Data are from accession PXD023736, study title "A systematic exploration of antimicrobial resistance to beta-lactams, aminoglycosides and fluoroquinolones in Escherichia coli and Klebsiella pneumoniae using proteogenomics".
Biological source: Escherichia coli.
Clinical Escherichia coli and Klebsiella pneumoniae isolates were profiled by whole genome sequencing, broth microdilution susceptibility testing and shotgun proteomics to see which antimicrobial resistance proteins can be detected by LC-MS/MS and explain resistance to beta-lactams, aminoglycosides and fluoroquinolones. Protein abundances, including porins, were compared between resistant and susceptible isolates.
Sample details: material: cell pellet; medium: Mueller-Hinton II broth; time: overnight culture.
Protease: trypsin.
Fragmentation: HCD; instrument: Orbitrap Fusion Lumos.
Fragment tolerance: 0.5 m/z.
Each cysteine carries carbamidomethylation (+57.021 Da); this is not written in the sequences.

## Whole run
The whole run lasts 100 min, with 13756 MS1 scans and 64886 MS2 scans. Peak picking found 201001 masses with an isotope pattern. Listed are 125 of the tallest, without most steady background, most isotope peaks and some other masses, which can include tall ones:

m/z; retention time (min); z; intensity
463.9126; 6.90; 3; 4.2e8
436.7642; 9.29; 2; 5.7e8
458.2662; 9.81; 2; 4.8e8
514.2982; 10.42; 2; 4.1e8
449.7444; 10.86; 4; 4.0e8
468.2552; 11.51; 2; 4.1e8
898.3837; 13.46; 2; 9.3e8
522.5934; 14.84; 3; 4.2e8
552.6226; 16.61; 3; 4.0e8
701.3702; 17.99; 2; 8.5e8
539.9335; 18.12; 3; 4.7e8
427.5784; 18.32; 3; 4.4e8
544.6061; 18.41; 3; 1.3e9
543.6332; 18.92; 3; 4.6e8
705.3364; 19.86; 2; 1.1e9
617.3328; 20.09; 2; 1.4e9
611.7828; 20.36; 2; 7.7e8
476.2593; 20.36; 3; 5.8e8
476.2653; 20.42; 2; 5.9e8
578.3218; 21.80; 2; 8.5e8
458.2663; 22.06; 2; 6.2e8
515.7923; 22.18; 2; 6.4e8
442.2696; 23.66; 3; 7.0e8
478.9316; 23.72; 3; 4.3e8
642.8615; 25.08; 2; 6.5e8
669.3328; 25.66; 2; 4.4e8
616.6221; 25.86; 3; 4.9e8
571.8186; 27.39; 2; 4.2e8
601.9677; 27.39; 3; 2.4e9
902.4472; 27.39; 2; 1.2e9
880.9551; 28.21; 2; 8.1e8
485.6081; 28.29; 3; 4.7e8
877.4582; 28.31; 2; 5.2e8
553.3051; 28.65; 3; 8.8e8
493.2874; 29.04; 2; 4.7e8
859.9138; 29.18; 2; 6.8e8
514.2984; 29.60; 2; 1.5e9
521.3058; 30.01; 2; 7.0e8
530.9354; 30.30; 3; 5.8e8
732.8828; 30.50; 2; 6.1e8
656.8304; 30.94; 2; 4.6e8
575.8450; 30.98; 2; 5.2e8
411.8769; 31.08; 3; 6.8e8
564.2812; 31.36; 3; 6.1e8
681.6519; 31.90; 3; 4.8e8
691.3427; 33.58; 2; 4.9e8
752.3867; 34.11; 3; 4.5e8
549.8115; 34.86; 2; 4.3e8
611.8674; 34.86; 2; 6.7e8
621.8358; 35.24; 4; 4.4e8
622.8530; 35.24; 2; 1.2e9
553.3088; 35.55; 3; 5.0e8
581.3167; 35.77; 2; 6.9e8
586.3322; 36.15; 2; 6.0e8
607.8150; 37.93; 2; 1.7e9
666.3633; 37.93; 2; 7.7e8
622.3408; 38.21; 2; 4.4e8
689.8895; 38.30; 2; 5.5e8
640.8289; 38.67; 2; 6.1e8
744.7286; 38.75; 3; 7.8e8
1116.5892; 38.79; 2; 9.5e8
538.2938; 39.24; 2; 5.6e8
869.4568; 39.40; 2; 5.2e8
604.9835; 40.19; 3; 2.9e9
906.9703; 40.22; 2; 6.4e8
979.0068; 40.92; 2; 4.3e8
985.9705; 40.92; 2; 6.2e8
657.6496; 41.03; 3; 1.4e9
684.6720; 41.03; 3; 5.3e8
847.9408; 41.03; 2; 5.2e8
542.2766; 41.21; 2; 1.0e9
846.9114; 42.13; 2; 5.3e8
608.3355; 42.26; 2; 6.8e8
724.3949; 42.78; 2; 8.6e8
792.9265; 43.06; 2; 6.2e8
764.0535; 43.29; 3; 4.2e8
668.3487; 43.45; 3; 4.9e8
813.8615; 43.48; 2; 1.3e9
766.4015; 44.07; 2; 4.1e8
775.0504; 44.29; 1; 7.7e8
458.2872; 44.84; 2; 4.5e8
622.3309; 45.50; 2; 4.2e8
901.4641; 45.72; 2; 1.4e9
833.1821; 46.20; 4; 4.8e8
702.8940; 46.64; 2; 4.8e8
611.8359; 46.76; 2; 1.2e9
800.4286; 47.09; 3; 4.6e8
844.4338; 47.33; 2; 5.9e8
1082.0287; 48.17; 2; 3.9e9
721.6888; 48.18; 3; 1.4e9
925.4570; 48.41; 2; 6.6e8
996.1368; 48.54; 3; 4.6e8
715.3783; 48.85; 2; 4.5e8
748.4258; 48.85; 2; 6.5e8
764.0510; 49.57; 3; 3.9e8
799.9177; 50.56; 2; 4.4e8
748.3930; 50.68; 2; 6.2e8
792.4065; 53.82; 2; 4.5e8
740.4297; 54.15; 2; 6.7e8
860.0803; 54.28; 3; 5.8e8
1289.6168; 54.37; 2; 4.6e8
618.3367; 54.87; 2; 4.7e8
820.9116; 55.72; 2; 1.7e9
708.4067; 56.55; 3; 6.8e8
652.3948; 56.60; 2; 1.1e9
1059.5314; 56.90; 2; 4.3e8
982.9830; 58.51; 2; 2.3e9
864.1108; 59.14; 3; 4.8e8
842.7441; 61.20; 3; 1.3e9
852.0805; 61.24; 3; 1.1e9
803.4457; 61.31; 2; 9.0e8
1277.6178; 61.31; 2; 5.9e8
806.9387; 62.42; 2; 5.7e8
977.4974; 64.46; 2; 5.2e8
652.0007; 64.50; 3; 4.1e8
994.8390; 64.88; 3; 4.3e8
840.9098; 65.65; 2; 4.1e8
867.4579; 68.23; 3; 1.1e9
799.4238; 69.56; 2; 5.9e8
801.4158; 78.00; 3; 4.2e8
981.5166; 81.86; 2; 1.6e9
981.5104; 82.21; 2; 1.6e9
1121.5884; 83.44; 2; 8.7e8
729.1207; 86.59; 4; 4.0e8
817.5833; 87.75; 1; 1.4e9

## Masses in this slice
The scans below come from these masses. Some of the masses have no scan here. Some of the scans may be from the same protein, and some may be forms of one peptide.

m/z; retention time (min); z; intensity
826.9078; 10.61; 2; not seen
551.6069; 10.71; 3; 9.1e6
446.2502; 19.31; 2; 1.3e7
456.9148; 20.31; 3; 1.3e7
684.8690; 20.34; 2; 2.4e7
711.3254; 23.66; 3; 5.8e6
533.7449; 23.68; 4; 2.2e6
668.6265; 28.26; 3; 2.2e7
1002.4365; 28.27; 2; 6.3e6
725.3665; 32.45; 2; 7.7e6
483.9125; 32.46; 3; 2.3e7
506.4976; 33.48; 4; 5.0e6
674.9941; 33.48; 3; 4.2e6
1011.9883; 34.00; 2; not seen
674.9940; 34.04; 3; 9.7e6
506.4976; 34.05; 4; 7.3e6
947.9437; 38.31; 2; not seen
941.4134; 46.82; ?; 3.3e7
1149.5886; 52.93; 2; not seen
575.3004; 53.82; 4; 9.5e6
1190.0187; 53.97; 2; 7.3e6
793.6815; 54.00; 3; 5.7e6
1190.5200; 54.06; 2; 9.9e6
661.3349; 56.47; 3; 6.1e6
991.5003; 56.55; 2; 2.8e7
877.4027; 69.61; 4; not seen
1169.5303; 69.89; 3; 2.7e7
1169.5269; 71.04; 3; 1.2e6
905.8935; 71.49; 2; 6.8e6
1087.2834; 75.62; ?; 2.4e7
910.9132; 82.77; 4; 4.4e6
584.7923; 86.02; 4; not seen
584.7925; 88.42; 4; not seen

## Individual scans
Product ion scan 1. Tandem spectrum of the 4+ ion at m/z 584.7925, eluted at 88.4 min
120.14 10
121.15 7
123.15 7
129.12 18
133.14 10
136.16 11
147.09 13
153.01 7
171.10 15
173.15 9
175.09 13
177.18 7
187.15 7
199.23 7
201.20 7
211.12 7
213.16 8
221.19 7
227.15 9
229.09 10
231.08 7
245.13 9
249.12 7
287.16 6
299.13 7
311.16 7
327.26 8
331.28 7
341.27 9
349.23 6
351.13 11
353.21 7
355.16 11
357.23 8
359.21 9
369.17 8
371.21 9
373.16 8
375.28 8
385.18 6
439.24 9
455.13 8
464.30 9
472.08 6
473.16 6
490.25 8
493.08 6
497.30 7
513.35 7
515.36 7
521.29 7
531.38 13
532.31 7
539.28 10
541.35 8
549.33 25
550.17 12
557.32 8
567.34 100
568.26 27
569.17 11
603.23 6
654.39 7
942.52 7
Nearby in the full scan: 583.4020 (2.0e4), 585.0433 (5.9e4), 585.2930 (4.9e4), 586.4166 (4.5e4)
Proposed sequence: M[Oxidation]KVDIDTSDKLYADAW[Trp->Kynurenin]LGFK
Assignment confidence: 40%
Protein: PFL-like enzyme TdcE (tdcE, P42632), if the peptide is right
Interpreted peaks:
y1 +K: 147.09
y3 +GF: 351.13
y4 +L: 464.30
y5 +W[Trp->Kynurenin]: 654.39
y11³⁺: 439.24
b3 +M[Oxidation]KV: 375.28
b4 +D: 490.25
b5 +I: 603.23
y1-H2O: 129.12
b3-H2O: 357.23
imm(F): 120.14
imm(Y): 136.16

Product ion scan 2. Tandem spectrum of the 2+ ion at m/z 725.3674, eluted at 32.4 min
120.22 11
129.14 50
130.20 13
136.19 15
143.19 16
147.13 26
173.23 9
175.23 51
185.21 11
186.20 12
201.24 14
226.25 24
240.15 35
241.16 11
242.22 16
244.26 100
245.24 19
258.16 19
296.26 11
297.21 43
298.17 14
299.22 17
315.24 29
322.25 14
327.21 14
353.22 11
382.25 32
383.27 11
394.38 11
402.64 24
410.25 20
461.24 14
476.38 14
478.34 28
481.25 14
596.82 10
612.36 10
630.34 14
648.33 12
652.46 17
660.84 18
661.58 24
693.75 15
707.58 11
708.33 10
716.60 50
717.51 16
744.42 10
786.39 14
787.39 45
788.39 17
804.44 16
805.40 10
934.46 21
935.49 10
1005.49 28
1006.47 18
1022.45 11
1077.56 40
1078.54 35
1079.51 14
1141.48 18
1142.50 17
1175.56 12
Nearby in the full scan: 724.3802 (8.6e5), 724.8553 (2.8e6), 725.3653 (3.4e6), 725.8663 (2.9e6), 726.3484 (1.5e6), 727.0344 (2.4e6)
Proposed sequence: EQGIAFPNDFRR
Assignment confidence: 99%
Protein: Lysine--tRNA ligase (lysS, Q8XD57)
Interpreted peaks:
y1 +R: 175.23
y3 +FR: 478.34
y5 +ND: 707.58
y6 +P: 804.44
y7²⁺ +F: 476.38
y8 +A: 1022.45
b2 +EQ: 258.16
b3 +G: 315.24
y3-NH3: 461.24
b2-H2O: 240.15
b3-H2O: 297.21
b4-H2O: 410.25
b5-H2O: 481.25
precursor-H2O²⁺: 716.60
imm(F): 120.22
y6 M+1: 805.40

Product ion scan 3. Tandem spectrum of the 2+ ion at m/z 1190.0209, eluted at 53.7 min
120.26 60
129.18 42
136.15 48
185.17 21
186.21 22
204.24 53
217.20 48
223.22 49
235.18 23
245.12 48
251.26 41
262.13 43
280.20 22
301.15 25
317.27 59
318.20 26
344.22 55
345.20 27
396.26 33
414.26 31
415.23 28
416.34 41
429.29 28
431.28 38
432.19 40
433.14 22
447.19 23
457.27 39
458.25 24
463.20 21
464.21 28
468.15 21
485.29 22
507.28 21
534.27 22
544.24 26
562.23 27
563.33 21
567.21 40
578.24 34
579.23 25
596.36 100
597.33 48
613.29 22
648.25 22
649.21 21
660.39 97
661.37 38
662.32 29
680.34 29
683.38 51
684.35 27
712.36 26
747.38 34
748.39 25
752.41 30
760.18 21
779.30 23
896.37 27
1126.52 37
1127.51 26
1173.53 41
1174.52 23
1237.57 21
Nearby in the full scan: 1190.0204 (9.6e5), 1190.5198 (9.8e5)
Proposed sequence: TDFNSDDYAIACCVSPM[Oxidation]VIGK
Assignment confidence: 90%
Protein: PFL-like enzyme TdcE (tdcE, P42632)
Interpreted peaks:
y2 +GK: 204.24
y3 +I: 317.27
y4 +V: 416.34
y5 +M[Oxidation]: 563.33
y6 +P: 660.39
y7 +S: 747.38
y11: 1237.57
b2 +TD: 217.20
b6: 680.34
y1-H2O: 129.18
y2-H2O: 186.21
imm(F): 120.26
imm(Y): 136.15
y6 M+1: 661.37

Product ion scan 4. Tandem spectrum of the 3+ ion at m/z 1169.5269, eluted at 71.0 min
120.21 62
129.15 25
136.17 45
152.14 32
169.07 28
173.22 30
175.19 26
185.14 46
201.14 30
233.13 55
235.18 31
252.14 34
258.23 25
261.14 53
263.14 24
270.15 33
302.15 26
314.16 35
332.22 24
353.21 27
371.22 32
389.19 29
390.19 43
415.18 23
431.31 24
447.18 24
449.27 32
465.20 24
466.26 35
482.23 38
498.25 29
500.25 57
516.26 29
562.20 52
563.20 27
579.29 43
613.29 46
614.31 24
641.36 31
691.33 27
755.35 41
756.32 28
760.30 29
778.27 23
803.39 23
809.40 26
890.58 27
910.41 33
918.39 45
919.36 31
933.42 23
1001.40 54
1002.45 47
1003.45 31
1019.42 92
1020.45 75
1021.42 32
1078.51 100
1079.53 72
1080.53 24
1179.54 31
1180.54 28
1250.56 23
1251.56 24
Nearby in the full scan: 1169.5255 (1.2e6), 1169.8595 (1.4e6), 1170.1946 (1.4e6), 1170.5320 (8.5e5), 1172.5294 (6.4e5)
Proposed sequence: DFIQHNYTPYEGDESFLAEATPATTELW[Trp->Kynurenin]EK
Assignment confidence: 40%
Protein: PFL-like enzyme TdcE (tdcE, P42632), if the peptide is right
Interpreted peaks:
y3 +W[Trp->Kynurenin]EK: 466.26
y4 +L: 579.29
y6 +TE: 809.40
y7 +T: 910.41
y9 +PA: 1078.51
y10 +T: 1179.54
y11 +A: 1250.56
b2 +DF: 263.14
b5 +IQH: 641.36
b6 +N: 755.35
b7 +Y: 918.39
b8 +T: 1019.42
y1-H2O: 129.15
y5-NH3: 691.33
b8-H2O: 1001.40
a2: 235.18
a10: 1251.56
y16-H2O²⁺ or b15-NH3²⁺: 890.58
imm(F): 120.21
imm(Y): 136.17
b7 M+1: 919.36
b8 M+1: 1020.45
y9 M+1: 1079.53
y10 M+1: 1180.54

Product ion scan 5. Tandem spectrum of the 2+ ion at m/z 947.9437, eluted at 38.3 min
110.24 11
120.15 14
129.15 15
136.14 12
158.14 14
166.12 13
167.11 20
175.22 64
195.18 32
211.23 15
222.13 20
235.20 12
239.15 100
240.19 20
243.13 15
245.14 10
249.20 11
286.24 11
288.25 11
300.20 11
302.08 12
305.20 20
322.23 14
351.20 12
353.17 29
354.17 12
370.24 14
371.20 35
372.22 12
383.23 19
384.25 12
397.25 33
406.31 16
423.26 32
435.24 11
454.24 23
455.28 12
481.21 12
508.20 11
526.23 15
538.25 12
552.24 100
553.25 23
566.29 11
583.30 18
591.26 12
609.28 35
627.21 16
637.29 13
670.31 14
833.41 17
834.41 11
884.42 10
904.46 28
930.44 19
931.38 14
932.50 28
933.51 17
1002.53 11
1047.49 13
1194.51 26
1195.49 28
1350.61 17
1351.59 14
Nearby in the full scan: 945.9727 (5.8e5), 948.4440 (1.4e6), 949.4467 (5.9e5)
Proposed sequence: THNQGVFDVYSPDM[Oxidation]LR
Assignment confidence: 99%
Protein: PFL-like enzyme TdcE (tdcE, P42632)
Interpreted peaks:
y1 +R: 175.22
y2 +L: 288.25
y3 +M[Oxidation]: 435.24
b2 +TH: 239.15
b3 +N: 353.17
b4 +Q: 481.21
b5 +G: 538.25
b6 +V: 637.29
y1-NH3: 158.14
a2: 211.23
a6: 609.28
imm(H): 110.24
imm(F): 120.15
imm(Y): 136.14

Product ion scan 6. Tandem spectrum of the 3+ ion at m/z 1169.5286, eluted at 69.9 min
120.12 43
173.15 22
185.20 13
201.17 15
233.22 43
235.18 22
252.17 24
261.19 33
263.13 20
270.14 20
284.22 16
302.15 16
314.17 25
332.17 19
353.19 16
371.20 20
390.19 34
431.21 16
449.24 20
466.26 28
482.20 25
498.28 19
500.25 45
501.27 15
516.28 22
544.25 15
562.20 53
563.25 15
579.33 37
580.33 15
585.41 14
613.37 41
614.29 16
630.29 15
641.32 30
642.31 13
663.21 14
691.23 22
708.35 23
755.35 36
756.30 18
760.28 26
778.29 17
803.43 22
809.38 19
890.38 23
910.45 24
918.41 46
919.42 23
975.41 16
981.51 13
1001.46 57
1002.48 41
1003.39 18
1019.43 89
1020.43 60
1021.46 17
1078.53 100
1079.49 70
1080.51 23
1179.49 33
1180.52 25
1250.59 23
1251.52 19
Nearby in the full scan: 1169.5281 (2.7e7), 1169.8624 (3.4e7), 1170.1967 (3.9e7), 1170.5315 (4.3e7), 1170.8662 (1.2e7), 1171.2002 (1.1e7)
Proposed sequence: DFIQHNYTPYEGDESFLAEATPATTELW[Trp->Kynurenin]EK
Assignment confidence: 85%
Protein: PFL-like enzyme TdcE (tdcE, P42632)
Interpreted peaks:
y3 +W[Trp->Kynurenin]EK: 466.26
y4 +L: 579.33
y5 +E: 708.35
y6 +T: 809.38
y7 +T: 910.45
y8 +A: 981.51
y9 +P: 1078.53
y10 +T: 1179.49
y11 +A: 1250.59
b2 +DF: 263.13
b5 +IQH: 641.32
b6 +N: 755.35
b7 +Y: 918.41
b8 +T: 1019.43
y3-NH3: 449.24
b8-H2O: 1001.46
a2: 235.18
imm(F): 120.12
y4 M+1: 580.33
b5 M+1: 642.31
b6 M+1: 756.30
b7 M+1: 919.42
b8-H2O M+1: 1002.48
b8 M+1: 1020.43
y9 M+1: 1079.49
y10 M+1: 1180.52
y11 M+1: 1251.52

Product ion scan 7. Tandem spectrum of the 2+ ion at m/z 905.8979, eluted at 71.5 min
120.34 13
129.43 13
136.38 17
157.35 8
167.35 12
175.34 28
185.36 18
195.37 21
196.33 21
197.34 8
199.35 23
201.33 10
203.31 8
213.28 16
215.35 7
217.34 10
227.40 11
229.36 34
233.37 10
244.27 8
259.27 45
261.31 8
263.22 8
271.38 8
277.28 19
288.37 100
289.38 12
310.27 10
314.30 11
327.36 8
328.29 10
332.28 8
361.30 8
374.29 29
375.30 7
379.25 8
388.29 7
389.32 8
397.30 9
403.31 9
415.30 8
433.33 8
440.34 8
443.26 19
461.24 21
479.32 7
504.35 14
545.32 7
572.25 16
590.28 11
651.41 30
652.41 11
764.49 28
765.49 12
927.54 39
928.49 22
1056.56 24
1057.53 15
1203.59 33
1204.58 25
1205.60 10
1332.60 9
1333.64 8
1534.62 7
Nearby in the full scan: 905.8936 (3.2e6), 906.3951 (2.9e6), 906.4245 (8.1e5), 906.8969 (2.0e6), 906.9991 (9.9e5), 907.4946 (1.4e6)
Proposed sequence: EM[Oxidation]DSEFEYLFTDLR
Assignment confidence: 99%
Protein: PFL-like enzyme TdcE (tdcE, P42632)
Interpreted peaks:
y1 +R: 175.34
y2 +L: 288.37
y3 +D: 403.31
y4 +T: 504.35
y5 +F: 651.41
y6 +L: 764.49
y7 +Y: 927.54
y8 +E: 1056.56
y9 +F: 1203.59
y10 +E: 1332.60
y12 +DS: 1534.62
b2 +EM[Oxidation]: 277.28
b4 +DS: 479.32
y1-H2O: 157.35
y2-NH3: 271.38
b2-H2O: 259.27
b4-H2O: 461.24
b5-H2O: 590.28
y5 M+1: 652.41
y6 M+1: 765.49
y7 M+1: 928.49
y8 M+1: 1057.53
y9 M+1: 1204.58
y10 M+1: 1333.64

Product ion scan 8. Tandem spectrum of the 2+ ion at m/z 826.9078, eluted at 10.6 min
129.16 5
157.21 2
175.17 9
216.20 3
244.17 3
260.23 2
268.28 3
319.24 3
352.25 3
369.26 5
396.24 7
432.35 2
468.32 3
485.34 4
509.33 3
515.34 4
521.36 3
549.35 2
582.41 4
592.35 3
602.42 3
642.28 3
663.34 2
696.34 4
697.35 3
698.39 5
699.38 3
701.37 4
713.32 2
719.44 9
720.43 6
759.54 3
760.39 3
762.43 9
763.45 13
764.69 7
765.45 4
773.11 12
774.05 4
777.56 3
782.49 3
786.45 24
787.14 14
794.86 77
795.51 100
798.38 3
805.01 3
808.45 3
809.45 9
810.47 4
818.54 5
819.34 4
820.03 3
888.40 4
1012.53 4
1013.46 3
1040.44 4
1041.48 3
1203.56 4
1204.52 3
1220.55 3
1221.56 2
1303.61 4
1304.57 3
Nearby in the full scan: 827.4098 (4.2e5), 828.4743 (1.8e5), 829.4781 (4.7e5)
Proposed sequence: RAGTPFAPGANPM[Oxidation]HGR
Assignment confidence: 90%
Protein: PFL-like enzyme TdcE (tdcE, P42632)
Interpreted peaks:
y1 +R: 175.17
y14²⁺: 713.32
b7: 701.37
b11: 1040.44
y1-H2O: 157.21
y3-NH3: 352.25
b3-NH3: 268.28
a1: 129.16
a6: 602.42
a11: 1012.53
b11 M+1: 1041.48

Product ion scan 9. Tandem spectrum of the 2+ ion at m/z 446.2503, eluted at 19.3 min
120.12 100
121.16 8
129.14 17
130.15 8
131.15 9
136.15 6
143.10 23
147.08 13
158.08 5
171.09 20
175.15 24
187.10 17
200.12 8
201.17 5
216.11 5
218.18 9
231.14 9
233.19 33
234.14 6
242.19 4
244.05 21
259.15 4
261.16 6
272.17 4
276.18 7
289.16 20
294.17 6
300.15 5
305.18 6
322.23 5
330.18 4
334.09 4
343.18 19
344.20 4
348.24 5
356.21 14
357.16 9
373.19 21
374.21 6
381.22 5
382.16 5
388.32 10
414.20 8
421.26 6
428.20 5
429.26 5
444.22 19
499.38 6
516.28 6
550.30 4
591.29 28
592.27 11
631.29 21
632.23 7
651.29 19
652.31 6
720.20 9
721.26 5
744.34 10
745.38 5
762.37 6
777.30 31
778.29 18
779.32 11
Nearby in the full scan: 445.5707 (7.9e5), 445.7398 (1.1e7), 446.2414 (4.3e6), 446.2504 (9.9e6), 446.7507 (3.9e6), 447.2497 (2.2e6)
Proposed sequence: FLDQVAAK
Assignment confidence: 98%
Protein: Lysine--tRNA ligase (lysS, Q8XD57)
Interpreted peaks:
y1 +K: 147.08
y2 +A: 218.18
y3 +A: 289.16
y4 +V: 388.32
y5 +Q: 516.28
y6 +D: 631.29
y7 +L: 744.34
b2 +FL: 261.16
b7: 745.38
y1-H2O: 129.14
y2-H2O: 200.12
y3-NH3: 272.17
a2: 233.19
a3: 348.24
y6 M+1: 632.23

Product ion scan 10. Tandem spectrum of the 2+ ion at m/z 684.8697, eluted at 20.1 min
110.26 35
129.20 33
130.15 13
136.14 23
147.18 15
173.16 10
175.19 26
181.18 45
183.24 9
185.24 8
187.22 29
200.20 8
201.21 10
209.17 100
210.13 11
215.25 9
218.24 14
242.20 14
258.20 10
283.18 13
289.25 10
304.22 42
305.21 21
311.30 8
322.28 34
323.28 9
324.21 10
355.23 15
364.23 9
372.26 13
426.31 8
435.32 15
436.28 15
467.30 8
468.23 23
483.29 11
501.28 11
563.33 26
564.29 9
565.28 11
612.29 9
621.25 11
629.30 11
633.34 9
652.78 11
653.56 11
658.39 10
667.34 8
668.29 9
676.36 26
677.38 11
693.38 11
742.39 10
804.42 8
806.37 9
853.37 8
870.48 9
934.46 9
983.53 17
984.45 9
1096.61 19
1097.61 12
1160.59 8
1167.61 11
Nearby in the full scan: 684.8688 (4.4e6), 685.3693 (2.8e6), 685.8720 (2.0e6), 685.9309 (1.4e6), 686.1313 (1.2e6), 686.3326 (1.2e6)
Proposed sequence: HALLQIQEM[Oxidation]AAK
Assignment confidence: 99%
Protein: PFL-like enzyme TdcE (tdcE, P42632)
Interpreted peaks:
y1 +K: 147.18
y2 +A: 218.24
y3 +A: 289.25
y4 +M[Oxidation]: 436.28
y5 +E: 565.28
y6 +Q: 693.38
y7 +I: 806.37
y8 +Q: 934.46
y10 +LL: 1160.59
b2 +HA: 209.17
b3 +L: 322.28
b4 +L: 435.32
b5 +Q: 563.33
b7 +IQ: 804.42
y1-H2O: 129.20
y2-H2O: 200.20
y2-NH3: 201.21
b3-H2O: 304.22
b6-H2O: 658.39
a2: 181.18
b5 M+1: 564.29

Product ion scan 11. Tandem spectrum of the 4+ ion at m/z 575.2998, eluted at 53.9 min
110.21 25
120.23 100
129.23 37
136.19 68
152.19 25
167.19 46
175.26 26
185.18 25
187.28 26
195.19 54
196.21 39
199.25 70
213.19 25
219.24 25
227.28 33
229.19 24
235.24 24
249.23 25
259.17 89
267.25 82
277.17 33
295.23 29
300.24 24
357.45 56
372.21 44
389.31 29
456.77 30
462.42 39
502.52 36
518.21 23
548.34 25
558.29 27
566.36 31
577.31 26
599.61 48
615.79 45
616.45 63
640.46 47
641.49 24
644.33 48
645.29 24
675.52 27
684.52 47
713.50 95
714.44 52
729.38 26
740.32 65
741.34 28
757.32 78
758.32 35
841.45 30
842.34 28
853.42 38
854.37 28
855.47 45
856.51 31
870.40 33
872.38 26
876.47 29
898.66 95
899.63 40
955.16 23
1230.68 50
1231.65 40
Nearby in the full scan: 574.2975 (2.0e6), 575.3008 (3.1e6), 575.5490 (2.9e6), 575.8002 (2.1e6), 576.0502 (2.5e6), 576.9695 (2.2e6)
Proposed sequence: EM[Oxidation]LLDAIEHPEKYPNLTIR
Assignment confidence: 99%
Protein: PFL-like enzyme TdcE (tdcE, P42632)
Interpreted peaks:
y1 +R: 175.26
y3 +TI: 389.31
y3²⁺: 195.19
y4 +L: 502.52
y5 +N: 616.45
y6 +P: 713.50
y6²⁺: 357.45
y7 +Y: 876.47
y10 +PEK: 1230.68
y10²⁺: 615.79
y11²⁺ +H: 684.52
y11³⁺: 456.77
y14²⁺ +AIE: 841.45
y15²⁺ +D: 898.66
y16²⁺ +L: 955.16
b2 +EM[Oxidation]: 277.17
y11-H2O²⁺: 675.52
b2-H2O: 259.17
a2: 249.23
imm(H): 110.21
imm(Y): 136.19
y6 M+1: 714.44
y10 M+1: 1231.65

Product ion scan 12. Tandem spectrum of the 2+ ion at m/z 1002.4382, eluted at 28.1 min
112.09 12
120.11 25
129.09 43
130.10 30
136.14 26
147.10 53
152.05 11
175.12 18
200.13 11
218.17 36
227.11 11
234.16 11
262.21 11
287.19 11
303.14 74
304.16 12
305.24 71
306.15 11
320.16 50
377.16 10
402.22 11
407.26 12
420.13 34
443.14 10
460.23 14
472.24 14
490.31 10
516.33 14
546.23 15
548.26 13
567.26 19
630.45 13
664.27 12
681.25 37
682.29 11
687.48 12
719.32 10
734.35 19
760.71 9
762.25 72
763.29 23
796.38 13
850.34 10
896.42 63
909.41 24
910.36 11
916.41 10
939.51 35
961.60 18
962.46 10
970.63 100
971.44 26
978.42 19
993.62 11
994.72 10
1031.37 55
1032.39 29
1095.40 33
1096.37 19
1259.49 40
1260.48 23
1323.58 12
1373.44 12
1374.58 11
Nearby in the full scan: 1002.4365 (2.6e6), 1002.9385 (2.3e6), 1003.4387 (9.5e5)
Proposed sequence: YRPETDM[Oxidation]ADLDNFDSAK
Assignment confidence: 99%
Protein: Lysine--tRNA ligase (lysS, Q8XD57)
Interpreted peaks:
y1 +K: 147.10
y2 +A: 218.17
y3 +S: 305.24
y4 +D: 420.13
y5 +F: 567.26
y6 +N: 681.25
y7 +D: 796.38
b2 +YR: 320.16
b4 +PE: 546.23
b6 +TD: 762.25
b11: 1323.58
b12²⁺ +N: 719.32
b14²⁺ +FD: 850.34
y1-H2O: 129.09
y2-H2O: 200.13
y3-H2O: 287.19
y4-H2O: 402.22
y6-NH3: 664.27
b2-NH3: 303.14
a6: 734.35
y10²⁺ or b9²⁺: 548.26
y8 or b7: 909.41
y10 or b9: 1095.40
precursor-H2O²⁺: 993.62
imm(F): 120.11
y6 M+1: 682.29
b6 M+1: 763.29

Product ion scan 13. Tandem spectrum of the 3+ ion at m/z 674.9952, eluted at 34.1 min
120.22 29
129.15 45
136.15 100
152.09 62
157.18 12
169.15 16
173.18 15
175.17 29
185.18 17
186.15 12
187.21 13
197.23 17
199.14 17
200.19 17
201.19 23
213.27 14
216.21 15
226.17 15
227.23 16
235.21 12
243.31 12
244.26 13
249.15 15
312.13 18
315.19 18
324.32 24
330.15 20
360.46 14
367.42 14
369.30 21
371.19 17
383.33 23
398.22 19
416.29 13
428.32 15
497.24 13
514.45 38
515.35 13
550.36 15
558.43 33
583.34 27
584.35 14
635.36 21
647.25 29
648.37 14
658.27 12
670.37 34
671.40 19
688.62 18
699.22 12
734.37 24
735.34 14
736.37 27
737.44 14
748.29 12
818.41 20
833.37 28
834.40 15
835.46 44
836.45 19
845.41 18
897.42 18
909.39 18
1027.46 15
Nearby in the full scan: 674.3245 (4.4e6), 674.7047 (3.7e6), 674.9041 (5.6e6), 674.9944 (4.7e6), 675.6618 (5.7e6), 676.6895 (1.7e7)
Proposed sequence: KTHNQGVFDVYSPDM[Oxidation]LR
Assignment confidence: 99%
Protein: PFL-like enzyme TdcE (tdcE, P42632)
Interpreted peaks:
y1 +R: 175.17
y4 +DM[Oxidation]L: 550.36
y5 +P: 647.25
y5²⁺: 324.32
y6 +S: 734.37
b7²⁺: 383.33
b9 +FD: 1027.46
b9²⁺: 514.45
y1-H2O: 157.18
y11-H2O²⁺: 670.37
y7 or y15²⁺: 897.42
imm(F): 120.22
imm(Y): 136.15
y6 M+1: 735.34

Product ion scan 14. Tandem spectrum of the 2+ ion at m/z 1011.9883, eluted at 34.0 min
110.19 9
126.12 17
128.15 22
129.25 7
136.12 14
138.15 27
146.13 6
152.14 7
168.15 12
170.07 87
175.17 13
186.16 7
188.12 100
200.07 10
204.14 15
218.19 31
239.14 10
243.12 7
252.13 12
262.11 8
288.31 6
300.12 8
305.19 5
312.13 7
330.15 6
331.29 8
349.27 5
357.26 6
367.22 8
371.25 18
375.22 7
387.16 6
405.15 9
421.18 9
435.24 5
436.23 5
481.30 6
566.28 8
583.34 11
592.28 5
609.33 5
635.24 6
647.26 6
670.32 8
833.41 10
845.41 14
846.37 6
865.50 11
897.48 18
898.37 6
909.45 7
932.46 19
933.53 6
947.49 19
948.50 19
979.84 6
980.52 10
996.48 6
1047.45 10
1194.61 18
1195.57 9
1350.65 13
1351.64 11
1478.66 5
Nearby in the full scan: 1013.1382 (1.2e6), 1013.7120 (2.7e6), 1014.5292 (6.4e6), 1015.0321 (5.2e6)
Compared with scan 5, this peptide measures about 128.09 Da heavier. The peaks in common include that scan's y1, y2 and y3. Shifted by that mass: scan 5's b2 to 367.22 (b3 here), b3 to 481.30 (b4 here), b4 to 609.33 (b5 here).
Proposed sequence: KTHNQGVFDVYSPDM[Oxidation]LR
Assignment confidence: 90%
Protein: PFL-like enzyme TdcE (tdcE, P42632)
Interpreted peaks:
y1 +R: 175.17
y2 +L: 288.31
y3 +M[Oxidation]: 435.24
y5 +PD: 647.26
y7 +YS: 897.48
y8 +V: 996.48
b3 +KTH: 367.22
b4 +N: 481.30
b5 +Q: 609.33
b3-H2O: 349.27
b5-NH3: 592.28
imm(H): 110.19
imm(Y): 136.12
y7 M+1: 898.37

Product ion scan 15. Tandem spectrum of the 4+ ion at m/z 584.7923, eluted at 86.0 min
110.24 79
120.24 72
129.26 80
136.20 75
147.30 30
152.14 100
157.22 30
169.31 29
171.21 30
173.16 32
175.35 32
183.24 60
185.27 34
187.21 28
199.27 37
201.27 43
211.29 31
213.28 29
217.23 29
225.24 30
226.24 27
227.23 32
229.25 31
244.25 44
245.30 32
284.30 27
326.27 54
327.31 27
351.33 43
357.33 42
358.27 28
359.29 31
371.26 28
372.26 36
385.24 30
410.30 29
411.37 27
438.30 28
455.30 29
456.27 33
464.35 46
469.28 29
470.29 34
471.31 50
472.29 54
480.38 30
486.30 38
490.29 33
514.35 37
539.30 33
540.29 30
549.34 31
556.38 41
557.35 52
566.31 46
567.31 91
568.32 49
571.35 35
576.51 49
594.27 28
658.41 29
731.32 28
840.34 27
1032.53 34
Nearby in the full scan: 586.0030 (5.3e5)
Proposed sequence: M[Oxidation]KVDIDTSDKLYADAW[Trp->Kynurenin]LGFK
Assignment confidence: 85%
Protein: PFL-like enzyme TdcE (tdcE, P42632)
Interpreted peaks:
y1 +K: 147.30
y3 +GF: 351.33
y4 +L: 464.35
y7 +DAW[Trp->Kynurenin]: 840.34
y10²⁺ +LYA: 594.27
y11²⁺ +K: 658.41
b4: 490.29
b7²⁺ +IDT: 410.30
imm(F): 120.24
imm(Y): 136.20

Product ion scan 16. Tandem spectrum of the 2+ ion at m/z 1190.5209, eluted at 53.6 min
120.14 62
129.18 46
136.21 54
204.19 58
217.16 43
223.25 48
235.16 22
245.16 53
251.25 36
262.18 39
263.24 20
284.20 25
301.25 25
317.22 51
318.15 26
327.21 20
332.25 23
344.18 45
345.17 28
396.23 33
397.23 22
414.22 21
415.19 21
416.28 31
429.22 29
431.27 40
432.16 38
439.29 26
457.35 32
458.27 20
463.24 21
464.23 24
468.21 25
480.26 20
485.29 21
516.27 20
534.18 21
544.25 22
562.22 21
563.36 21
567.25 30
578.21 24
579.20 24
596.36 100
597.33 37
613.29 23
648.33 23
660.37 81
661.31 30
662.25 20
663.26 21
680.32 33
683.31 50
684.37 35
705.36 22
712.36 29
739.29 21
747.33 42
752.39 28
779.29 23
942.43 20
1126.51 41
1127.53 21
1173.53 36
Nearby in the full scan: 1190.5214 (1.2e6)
Proposed sequence: TDFNSDDYAIACCVSPM[Oxidation]VIGK picked at isotope +1
Assignment confidence: 80%
Runners-up: TDFN[Deamidated]SDDYAIACCVSPM[Oxidation]VIGK (5%)
Deamidation and a 13C precursor both add about 1 Da.
Protein: PFL-like enzyme TdcE (tdcE, P42632)
Interpreted peaks, assuming the first:
y2 +GK: 204.19
y3 +I: 317.22
y4 +V: 416.28
y5 +M[Oxidation]: 563.36
y6 +P: 660.37
y7 +S: 747.33
b2 +TD: 217.16
b6: 680.32
y1-H2O: 129.18
b6-NH3: 663.26
imm(F): 120.14
imm(Y): 136.21
y6 M+1: 661.31

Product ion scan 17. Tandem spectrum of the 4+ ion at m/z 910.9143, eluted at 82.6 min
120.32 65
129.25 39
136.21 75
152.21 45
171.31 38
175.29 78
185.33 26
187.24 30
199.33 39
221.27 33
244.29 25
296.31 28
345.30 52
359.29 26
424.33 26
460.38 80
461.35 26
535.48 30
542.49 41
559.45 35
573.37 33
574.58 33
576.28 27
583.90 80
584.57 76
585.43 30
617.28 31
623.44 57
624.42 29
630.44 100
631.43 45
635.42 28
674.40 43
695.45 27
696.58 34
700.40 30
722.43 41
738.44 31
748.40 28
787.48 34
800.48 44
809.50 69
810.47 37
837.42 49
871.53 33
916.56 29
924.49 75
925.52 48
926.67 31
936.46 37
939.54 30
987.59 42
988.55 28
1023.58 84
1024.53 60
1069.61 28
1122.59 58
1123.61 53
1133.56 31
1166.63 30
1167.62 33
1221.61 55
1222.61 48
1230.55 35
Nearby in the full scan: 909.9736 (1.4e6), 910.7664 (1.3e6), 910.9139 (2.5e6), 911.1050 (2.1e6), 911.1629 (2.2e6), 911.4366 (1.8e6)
Proposed sequence: DAGDDEAM[Oxidation]FYDEDYVTALEHGLPPTAGLGIGIDR picked at isotope +1
Assignment confidence: 90%
Protein: Lysine--tRNA ligase (lysS, Q8XD57)
Interpreted peaks:
y1 +R: 175.29
y4 +GID: 460.38
y5 +I: 573.37
y6 +G: 630.44
y8 +GL: 800.48
y9 +A: 871.53
y11 +PT: 1069.61
y11²⁺: 535.48
y12 +P: 1166.63
y22²⁺: 1133.56
y24³⁺ +DE: 837.42
b2 +DA: 187.24
b3 +G: 244.29
b4 +D: 359.29
b7 +DEA: 674.40
imm(F): 120.32
imm(Y): 136.21
y4 M+1: 461.35
y6 M+1: 631.43

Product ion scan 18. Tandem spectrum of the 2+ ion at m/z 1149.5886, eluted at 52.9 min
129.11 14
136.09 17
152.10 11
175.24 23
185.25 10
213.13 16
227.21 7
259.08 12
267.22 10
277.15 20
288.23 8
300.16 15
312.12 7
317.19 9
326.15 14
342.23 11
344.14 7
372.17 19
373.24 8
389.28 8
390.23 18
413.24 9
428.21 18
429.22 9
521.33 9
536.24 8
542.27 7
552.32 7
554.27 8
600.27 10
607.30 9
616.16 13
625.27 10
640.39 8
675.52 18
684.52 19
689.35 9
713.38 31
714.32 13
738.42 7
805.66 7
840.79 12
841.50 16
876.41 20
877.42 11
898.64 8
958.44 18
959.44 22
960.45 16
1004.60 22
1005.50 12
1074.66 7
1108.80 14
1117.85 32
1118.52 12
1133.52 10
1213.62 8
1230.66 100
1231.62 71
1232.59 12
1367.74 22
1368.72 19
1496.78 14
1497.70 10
The same neutral mass as scan 11, at another charge. Shared peaks include that scan's b2, y1, y3, y6, y7, y10, y11²⁺ and y15²⁺.
Proposed sequence: EM[Oxidation]LLDAIEHPEKYPNLTIR
Assignment confidence: 99%
Protein: PFL-like enzyme TdcE (tdcE, P42632)
Interpreted peaks:
y1 +R: 175.24
y2 +I: 288.23
y3 +T: 389.28
y6 +PNL: 713.38
y7 +Y: 876.41
y8 +K: 1004.60
y9 +E: 1133.52
y10 +P: 1230.66
y11 +H: 1367.74
y11²⁺: 684.52
y12 +E: 1496.78
y13²⁺ +I: 805.66
y15²⁺ +DA: 898.64
b2 +EM[Oxidation]: 277.15
b3 +L: 390.23
b6 +LDA: 689.35
y10-NH3: 1213.62
y11-H2O²⁺: 675.52
b2-H2O: 259.08
b5-H2O: 600.27
b3-H2O or y3-NH3: 372.17
imm(Y): 136.09
y6 M+1: 714.32
y7 M+1: 877.42
y8 M+1: 1005.50
y10 M+1: 1231.62
y11 M+1: 1368.72
y12 M+1: 1497.70

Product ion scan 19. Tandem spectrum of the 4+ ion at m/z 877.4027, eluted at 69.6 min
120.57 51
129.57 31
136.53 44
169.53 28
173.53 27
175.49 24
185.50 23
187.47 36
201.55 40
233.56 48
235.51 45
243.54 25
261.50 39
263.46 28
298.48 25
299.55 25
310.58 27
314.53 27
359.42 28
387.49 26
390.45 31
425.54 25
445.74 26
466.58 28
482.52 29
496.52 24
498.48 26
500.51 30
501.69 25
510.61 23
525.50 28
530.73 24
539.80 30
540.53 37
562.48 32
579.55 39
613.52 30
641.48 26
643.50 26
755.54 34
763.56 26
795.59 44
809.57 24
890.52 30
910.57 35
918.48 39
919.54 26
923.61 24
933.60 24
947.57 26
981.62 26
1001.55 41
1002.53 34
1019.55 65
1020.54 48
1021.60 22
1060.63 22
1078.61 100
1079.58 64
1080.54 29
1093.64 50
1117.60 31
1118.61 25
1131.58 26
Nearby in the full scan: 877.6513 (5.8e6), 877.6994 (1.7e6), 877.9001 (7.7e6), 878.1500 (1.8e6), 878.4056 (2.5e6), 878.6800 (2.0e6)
Proposed sequence: DFIQHNYTPYEGDESFLAEATPATTELW[Trp->Kynurenin]EK
Assignment confidence: 40%
Protein: PFL-like enzyme TdcE (tdcE, P42632), if the peptide is right
Interpreted peaks:
y4: 579.55
y6 +TE: 809.57
y7 +T: 910.57
y8 +A: 981.62
y9 +P: 1078.61
y29³⁺: 1131.58
b5: 641.48
b6 +N: 755.54
b7 +Y: 918.48
b8 +T: 1019.55
b8²⁺: 510.61
y9-H2O: 1060.63
b8-H2O: 1001.55
b7 M+1: 919.54
b8 M+1: 1020.54
y9 M+1: 1079.58

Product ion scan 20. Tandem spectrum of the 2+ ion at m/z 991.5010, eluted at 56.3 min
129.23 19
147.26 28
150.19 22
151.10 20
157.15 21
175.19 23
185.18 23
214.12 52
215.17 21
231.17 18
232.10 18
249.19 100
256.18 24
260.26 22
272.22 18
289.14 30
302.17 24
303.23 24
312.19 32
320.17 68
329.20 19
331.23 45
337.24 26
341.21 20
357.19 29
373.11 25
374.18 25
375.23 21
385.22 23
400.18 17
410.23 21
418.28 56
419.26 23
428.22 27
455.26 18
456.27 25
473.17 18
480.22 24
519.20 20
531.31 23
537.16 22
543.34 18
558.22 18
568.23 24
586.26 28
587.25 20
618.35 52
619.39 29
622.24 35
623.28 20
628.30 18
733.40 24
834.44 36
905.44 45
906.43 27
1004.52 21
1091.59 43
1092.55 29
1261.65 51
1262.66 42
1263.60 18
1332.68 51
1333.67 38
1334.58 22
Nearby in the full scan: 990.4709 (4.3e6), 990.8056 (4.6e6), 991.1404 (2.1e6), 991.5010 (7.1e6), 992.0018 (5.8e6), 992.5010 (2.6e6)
Proposed sequence: TM[Oxidation]ACGIAGLSVATDSLSAIK
Assignment confidence: 99%
Protein: PFL-like enzyme TdcE (tdcE, P42632)
Interpreted peaks:
y2 +IK: 260.26
y3 +A: 331.23
y4 +S: 418.28
y5 +L: 531.31
y6 +S: 618.35
y7 +D: 733.40
y8 +T: 834.44
y9 +A: 905.44
y10 +V: 1004.52
y11 +S: 1091.59
y13 +GL: 1261.65
y14 +A: 1332.68
b2 +TM[Oxidation]: 249.19
b3 +A: 320.17
b4 +C: 480.22
b5 +G: 537.16
b2-H2O: 231.17
b3-H2O: 302.17
b5-H2O: 519.20
a6: 622.24
y9 M+1: 906.43
y11 M+1: 1092.55
y13 M+1: 1262.66
y14 M+1: 1333.67

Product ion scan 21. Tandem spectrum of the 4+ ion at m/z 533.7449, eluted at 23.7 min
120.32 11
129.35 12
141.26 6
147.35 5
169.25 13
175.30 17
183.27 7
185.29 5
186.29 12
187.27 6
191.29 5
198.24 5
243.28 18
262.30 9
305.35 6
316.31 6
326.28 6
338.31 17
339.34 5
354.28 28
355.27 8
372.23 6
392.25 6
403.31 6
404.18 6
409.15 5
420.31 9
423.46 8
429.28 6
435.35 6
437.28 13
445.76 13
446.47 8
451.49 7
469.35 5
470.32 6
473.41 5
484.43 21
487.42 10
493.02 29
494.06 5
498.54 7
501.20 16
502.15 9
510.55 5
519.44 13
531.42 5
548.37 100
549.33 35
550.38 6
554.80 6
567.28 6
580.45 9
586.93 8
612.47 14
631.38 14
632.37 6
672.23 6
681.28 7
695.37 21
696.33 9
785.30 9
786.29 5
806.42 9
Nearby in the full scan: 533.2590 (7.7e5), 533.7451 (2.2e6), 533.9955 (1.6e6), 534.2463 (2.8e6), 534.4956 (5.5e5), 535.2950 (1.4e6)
Relative to scan 12, the neutral mass is about 128.09 Da heavier. Recurring here: scan 12's y3, y5 and y6.
Proposed sequence: KYRPETDM[Oxidation]ADLDNFDSAK
Assignment confidence: 99%
Protein: Lysine--tRNA ligase (lysS, Q8XD57)
Interpreted peaks:
y3 +SAK: 305.35
y5 +FD: 567.28
y6 +N: 681.28
y10²⁺: 548.37
b7²⁺: 445.76
b8²⁺ +M[Oxidation]: 519.44
b9²⁺ +A: 554.80
b10²⁺ +D: 612.47
y4 or a3: 420.31
imm(F): 120.32

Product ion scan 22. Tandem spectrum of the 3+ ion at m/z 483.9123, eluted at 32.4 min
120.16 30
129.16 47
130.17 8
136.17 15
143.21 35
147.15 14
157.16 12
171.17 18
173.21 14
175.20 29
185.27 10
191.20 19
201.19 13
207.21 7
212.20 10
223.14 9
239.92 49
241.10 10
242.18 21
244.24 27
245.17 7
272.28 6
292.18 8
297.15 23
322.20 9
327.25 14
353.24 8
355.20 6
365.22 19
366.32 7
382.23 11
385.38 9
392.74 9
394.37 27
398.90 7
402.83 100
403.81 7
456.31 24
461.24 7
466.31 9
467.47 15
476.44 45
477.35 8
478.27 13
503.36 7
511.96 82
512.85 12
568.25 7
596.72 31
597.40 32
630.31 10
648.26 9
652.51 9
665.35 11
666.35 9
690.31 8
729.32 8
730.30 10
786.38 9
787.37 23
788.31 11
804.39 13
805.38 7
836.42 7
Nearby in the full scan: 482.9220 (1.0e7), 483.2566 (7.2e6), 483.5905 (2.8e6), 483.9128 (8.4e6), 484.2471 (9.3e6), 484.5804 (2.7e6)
Same neutral mass as scan 2, in a different charge state and at about the same time. Shared peaks include scan 2's y1, y3, y6 and y7²⁺.
Proposed sequence: EQGIAFPNDFRR
Assignment confidence: 99%
Protein: Lysine--tRNA ligase (lysS, Q8XD57)
Interpreted peaks:
y1 +R: 175.20
y3 +FR: 478.27
y6 +PND: 804.39
y6²⁺: 402.83
y7²⁺ +F: 476.44
y8²⁺ +A: 511.96
y9²⁺ +I: 568.25
y10²⁺ +G: 596.72
y1-H2O: 157.16
y3-NH3: 461.24
y5-NH3: 690.31
b3-H2O or y4²⁺: 297.15
imm(F): 120.16
y6 M+1: 805.38

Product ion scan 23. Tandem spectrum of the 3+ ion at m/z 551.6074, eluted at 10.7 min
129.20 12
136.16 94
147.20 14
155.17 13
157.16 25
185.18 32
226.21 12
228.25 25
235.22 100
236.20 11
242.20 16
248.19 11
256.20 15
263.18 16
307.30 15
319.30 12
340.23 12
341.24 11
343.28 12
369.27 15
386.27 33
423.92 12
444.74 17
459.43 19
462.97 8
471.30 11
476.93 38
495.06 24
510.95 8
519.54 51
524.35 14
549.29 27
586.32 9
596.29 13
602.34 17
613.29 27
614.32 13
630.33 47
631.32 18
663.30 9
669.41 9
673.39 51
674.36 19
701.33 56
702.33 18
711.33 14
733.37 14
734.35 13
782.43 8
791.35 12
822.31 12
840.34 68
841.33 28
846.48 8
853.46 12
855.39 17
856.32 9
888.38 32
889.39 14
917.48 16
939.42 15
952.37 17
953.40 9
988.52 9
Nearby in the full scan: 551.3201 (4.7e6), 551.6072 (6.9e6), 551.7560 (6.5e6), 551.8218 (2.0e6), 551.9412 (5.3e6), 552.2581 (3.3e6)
Proposed sequence: RAGTPFAPGANPM[Oxidation]HGR
Assignment confidence: 99%
Protein: PFL-like enzyme TdcE (tdcE, P42632)
Interpreted peaks:
y3 +HGR: 369.27
y3²⁺: 185.18
y5 +PM[Oxidation]: 613.29
y9: 952.37
y9²⁺: 476.93
b2 +RA: 228.25
b4 +GT: 386.27
b5²⁺ +P: 242.20
b6 +F: 630.33
b7 +A: 701.33
b14²⁺: 711.33
y5-NH3: 596.29
a1: 129.20
a6: 602.34
a7: 673.39
y8 or b9: 855.39
y5 M+1: 614.32
b6 M+1: 631.32
b7 M+1: 702.33
y9 M+1: 953.40

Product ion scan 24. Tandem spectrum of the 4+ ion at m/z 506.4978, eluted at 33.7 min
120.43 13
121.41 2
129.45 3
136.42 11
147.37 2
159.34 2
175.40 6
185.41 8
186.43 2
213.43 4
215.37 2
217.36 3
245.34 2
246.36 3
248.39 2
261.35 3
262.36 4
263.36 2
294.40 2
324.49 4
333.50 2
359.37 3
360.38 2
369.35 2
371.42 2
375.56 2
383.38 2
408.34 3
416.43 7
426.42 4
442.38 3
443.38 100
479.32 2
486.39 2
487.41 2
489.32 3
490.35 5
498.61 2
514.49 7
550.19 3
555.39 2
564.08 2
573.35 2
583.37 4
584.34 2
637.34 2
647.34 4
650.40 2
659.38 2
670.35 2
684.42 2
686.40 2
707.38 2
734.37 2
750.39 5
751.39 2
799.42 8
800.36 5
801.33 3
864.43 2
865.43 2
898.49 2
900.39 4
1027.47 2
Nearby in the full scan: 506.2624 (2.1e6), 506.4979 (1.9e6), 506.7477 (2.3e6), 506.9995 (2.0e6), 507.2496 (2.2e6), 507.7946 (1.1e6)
The same neutral mass as scan 13, at another charge and at about the same time. Shared peaks include scan 13's b9, b9²⁺, y4 and y5.
Proposed sequence: KTHNQGVFDVYSPDM[Oxidation]LR
Assignment confidence: 99%
Protein: PFL-like enzyme TdcE (tdcE, P42632)
Interpreted peaks:
y4: 550.19
y5 +P: 647.34
b9: 1027.47
b9²⁺: 514.49
imm(F): 120.43
imm(Y): 136.42

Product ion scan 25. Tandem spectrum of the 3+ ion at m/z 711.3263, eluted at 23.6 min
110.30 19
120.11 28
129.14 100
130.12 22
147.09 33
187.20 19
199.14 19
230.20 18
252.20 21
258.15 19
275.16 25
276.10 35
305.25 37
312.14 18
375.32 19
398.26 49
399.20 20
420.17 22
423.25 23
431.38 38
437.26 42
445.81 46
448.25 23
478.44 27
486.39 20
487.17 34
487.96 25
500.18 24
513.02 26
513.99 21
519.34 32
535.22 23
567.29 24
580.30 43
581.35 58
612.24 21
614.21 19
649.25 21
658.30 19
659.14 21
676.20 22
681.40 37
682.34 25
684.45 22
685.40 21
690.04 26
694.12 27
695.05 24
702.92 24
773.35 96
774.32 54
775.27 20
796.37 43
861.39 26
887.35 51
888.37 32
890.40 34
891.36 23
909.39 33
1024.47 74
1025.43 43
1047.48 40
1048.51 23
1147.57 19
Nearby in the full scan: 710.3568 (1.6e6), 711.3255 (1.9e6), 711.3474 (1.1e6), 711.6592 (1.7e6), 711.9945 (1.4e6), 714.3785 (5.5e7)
The same neutral mass as scan 21, at another charge and at about the same time. The peaks in common include scan 21's b7²⁺, b8²⁺, b10²⁺, y3, y5 and y6.
Proposed sequence: KYRPETDM[Oxidation]ADLDNFDSAK
Assignment confidence: 99%
Protein: Lysine--tRNA ligase (lysS, Q8XD57)
Interpreted peaks:
y1 +K: 147.09
y3 +SA: 305.25
y4 +D: 420.17
y5 +F: 567.29
y6 +N: 681.40
y7 +D: 796.37
y8 +L: 909.39
y9 +D: 1024.47
y9²⁺: 513.02
b3 +KYR: 448.25
b7: 890.40
b7²⁺: 445.81
b8²⁺ +M[Oxidation]: 519.34
b10²⁺ +AD: 612.24
y1-H2O: 129.14
b2-NH3: 275.16
imm(F): 120.11
b7 M+1: 891.36
y9 M+1: 1025.43

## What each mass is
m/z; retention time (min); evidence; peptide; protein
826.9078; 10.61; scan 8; RAGTPFAPGANPM[Oxidation]HGR; tdcE
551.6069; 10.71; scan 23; RAGTPFAPGANPM[Oxidation]HGR; tdcE
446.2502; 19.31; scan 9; FLDQVAAK; lysS
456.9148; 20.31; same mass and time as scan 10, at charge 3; HALLQIQEM[Oxidation]AAK; tdcE
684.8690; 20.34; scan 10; HALLQIQEM[Oxidation]AAK; tdcE
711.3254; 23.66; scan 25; KYRPETDM[Oxidation]ADLDNFDSAK; lysS
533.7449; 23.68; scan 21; KYRPETDM[Oxidation]ADLDNFDSAK; lysS
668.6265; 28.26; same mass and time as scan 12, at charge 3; YRPETDM[Oxidation]ADLDNFDSAK; lysS
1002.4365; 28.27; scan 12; YRPETDM[Oxidation]ADLDNFDSAK; lysS
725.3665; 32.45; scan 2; EQGIAFPNDFRR; lysS
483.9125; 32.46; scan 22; EQGIAFPNDFRR; lysS
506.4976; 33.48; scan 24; KTHNQGVFDVYSPDM[Oxidation]LR; tdcE
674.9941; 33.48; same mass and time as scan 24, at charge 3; KTHNQGVFDVYSPDM[Oxidation]LR; tdcE
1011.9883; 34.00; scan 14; KTHNQGVFDVYSPDM[Oxidation]LR; tdcE
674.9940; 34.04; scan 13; KTHNQGVFDVYSPDM[Oxidation]LR; tdcE
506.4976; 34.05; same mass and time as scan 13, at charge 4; KTHNQGVFDVYSPDM[Oxidation]LR; tdcE
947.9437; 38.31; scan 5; THNQGVFDVYSPDM[Oxidation]LR; tdcE
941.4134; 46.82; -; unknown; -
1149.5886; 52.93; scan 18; EM[Oxidation]LLDAIEHPEKYPNLTIR; tdcE
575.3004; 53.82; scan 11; EM[Oxidation]LLDAIEHPEKYPNLTIR; tdcE
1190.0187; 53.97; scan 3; TDFNSDDYAIACCVSPM[Oxidation]VIGK; tdcE
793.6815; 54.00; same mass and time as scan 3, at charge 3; TDFNSDDYAIACCVSPM[Oxidation]VIGK; tdcE
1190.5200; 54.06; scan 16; TDFNSDDYAIACCVSPM[Oxidation]VIGK picked at isotope +1 (uncertain); tdcE
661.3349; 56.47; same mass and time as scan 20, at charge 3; TM[Oxidation]ACGIAGLSVATDSLSAIK; tdcE
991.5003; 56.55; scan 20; TM[Oxidation]ACGIAGLSVATDSLSAIK; tdcE
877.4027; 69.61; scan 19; DFIQHNYTPYEGDESFLAEATPATTELW[Trp->Kynurenin]EK (only a guess); tdcE, if the peptide is right
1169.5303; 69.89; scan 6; DFIQHNYTPYEGDESFLAEATPATTELW[Trp->Kynurenin]EK; tdcE
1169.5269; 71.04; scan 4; DFIQHNYTPYEGDESFLAEATPATTELW[Trp->Kynurenin]EK (only a guess); tdcE, if the peptide is right
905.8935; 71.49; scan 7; EM[Oxidation]DSEFEYLFTDLR; tdcE
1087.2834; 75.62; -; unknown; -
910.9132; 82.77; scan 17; DAGDDEAM[Oxidation]FYDEDYVTALEHGLPPTAGLGIGIDR picked at isotope +1; lysS
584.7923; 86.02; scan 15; M[Oxidation]KVDIDTSDKLYADAW[Trp->Kynurenin]LGFK; tdcE
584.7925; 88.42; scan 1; M[Oxidation]KVDIDTSDKLYADAW[Trp->Kynurenin]LGFK (only a guess); tdcE, if the peptide is right

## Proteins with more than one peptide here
- Scans 2, 9, 12, 17, 21, 22 and 25: 5 peptides of Lysine--tRNA ligase (lysS, Q8XD57). These scans cover residues 31-42, 335-352 and 440-481 of its 505 residues.
- Scans 3, 5, 6, 7, 8, 10, 11, 13, 14, 15, 16, 18, 20, 23 and 24: 10 peptides of PFL-like enzyme TdcE (tdcE, P42632). These scans cover residues 1-20, 32-61, 133-163, 233-244, 412-432, 526-545, 629-644 and 718-736 of its 764 residues. Scans 1, 4 and 19 may belong here too.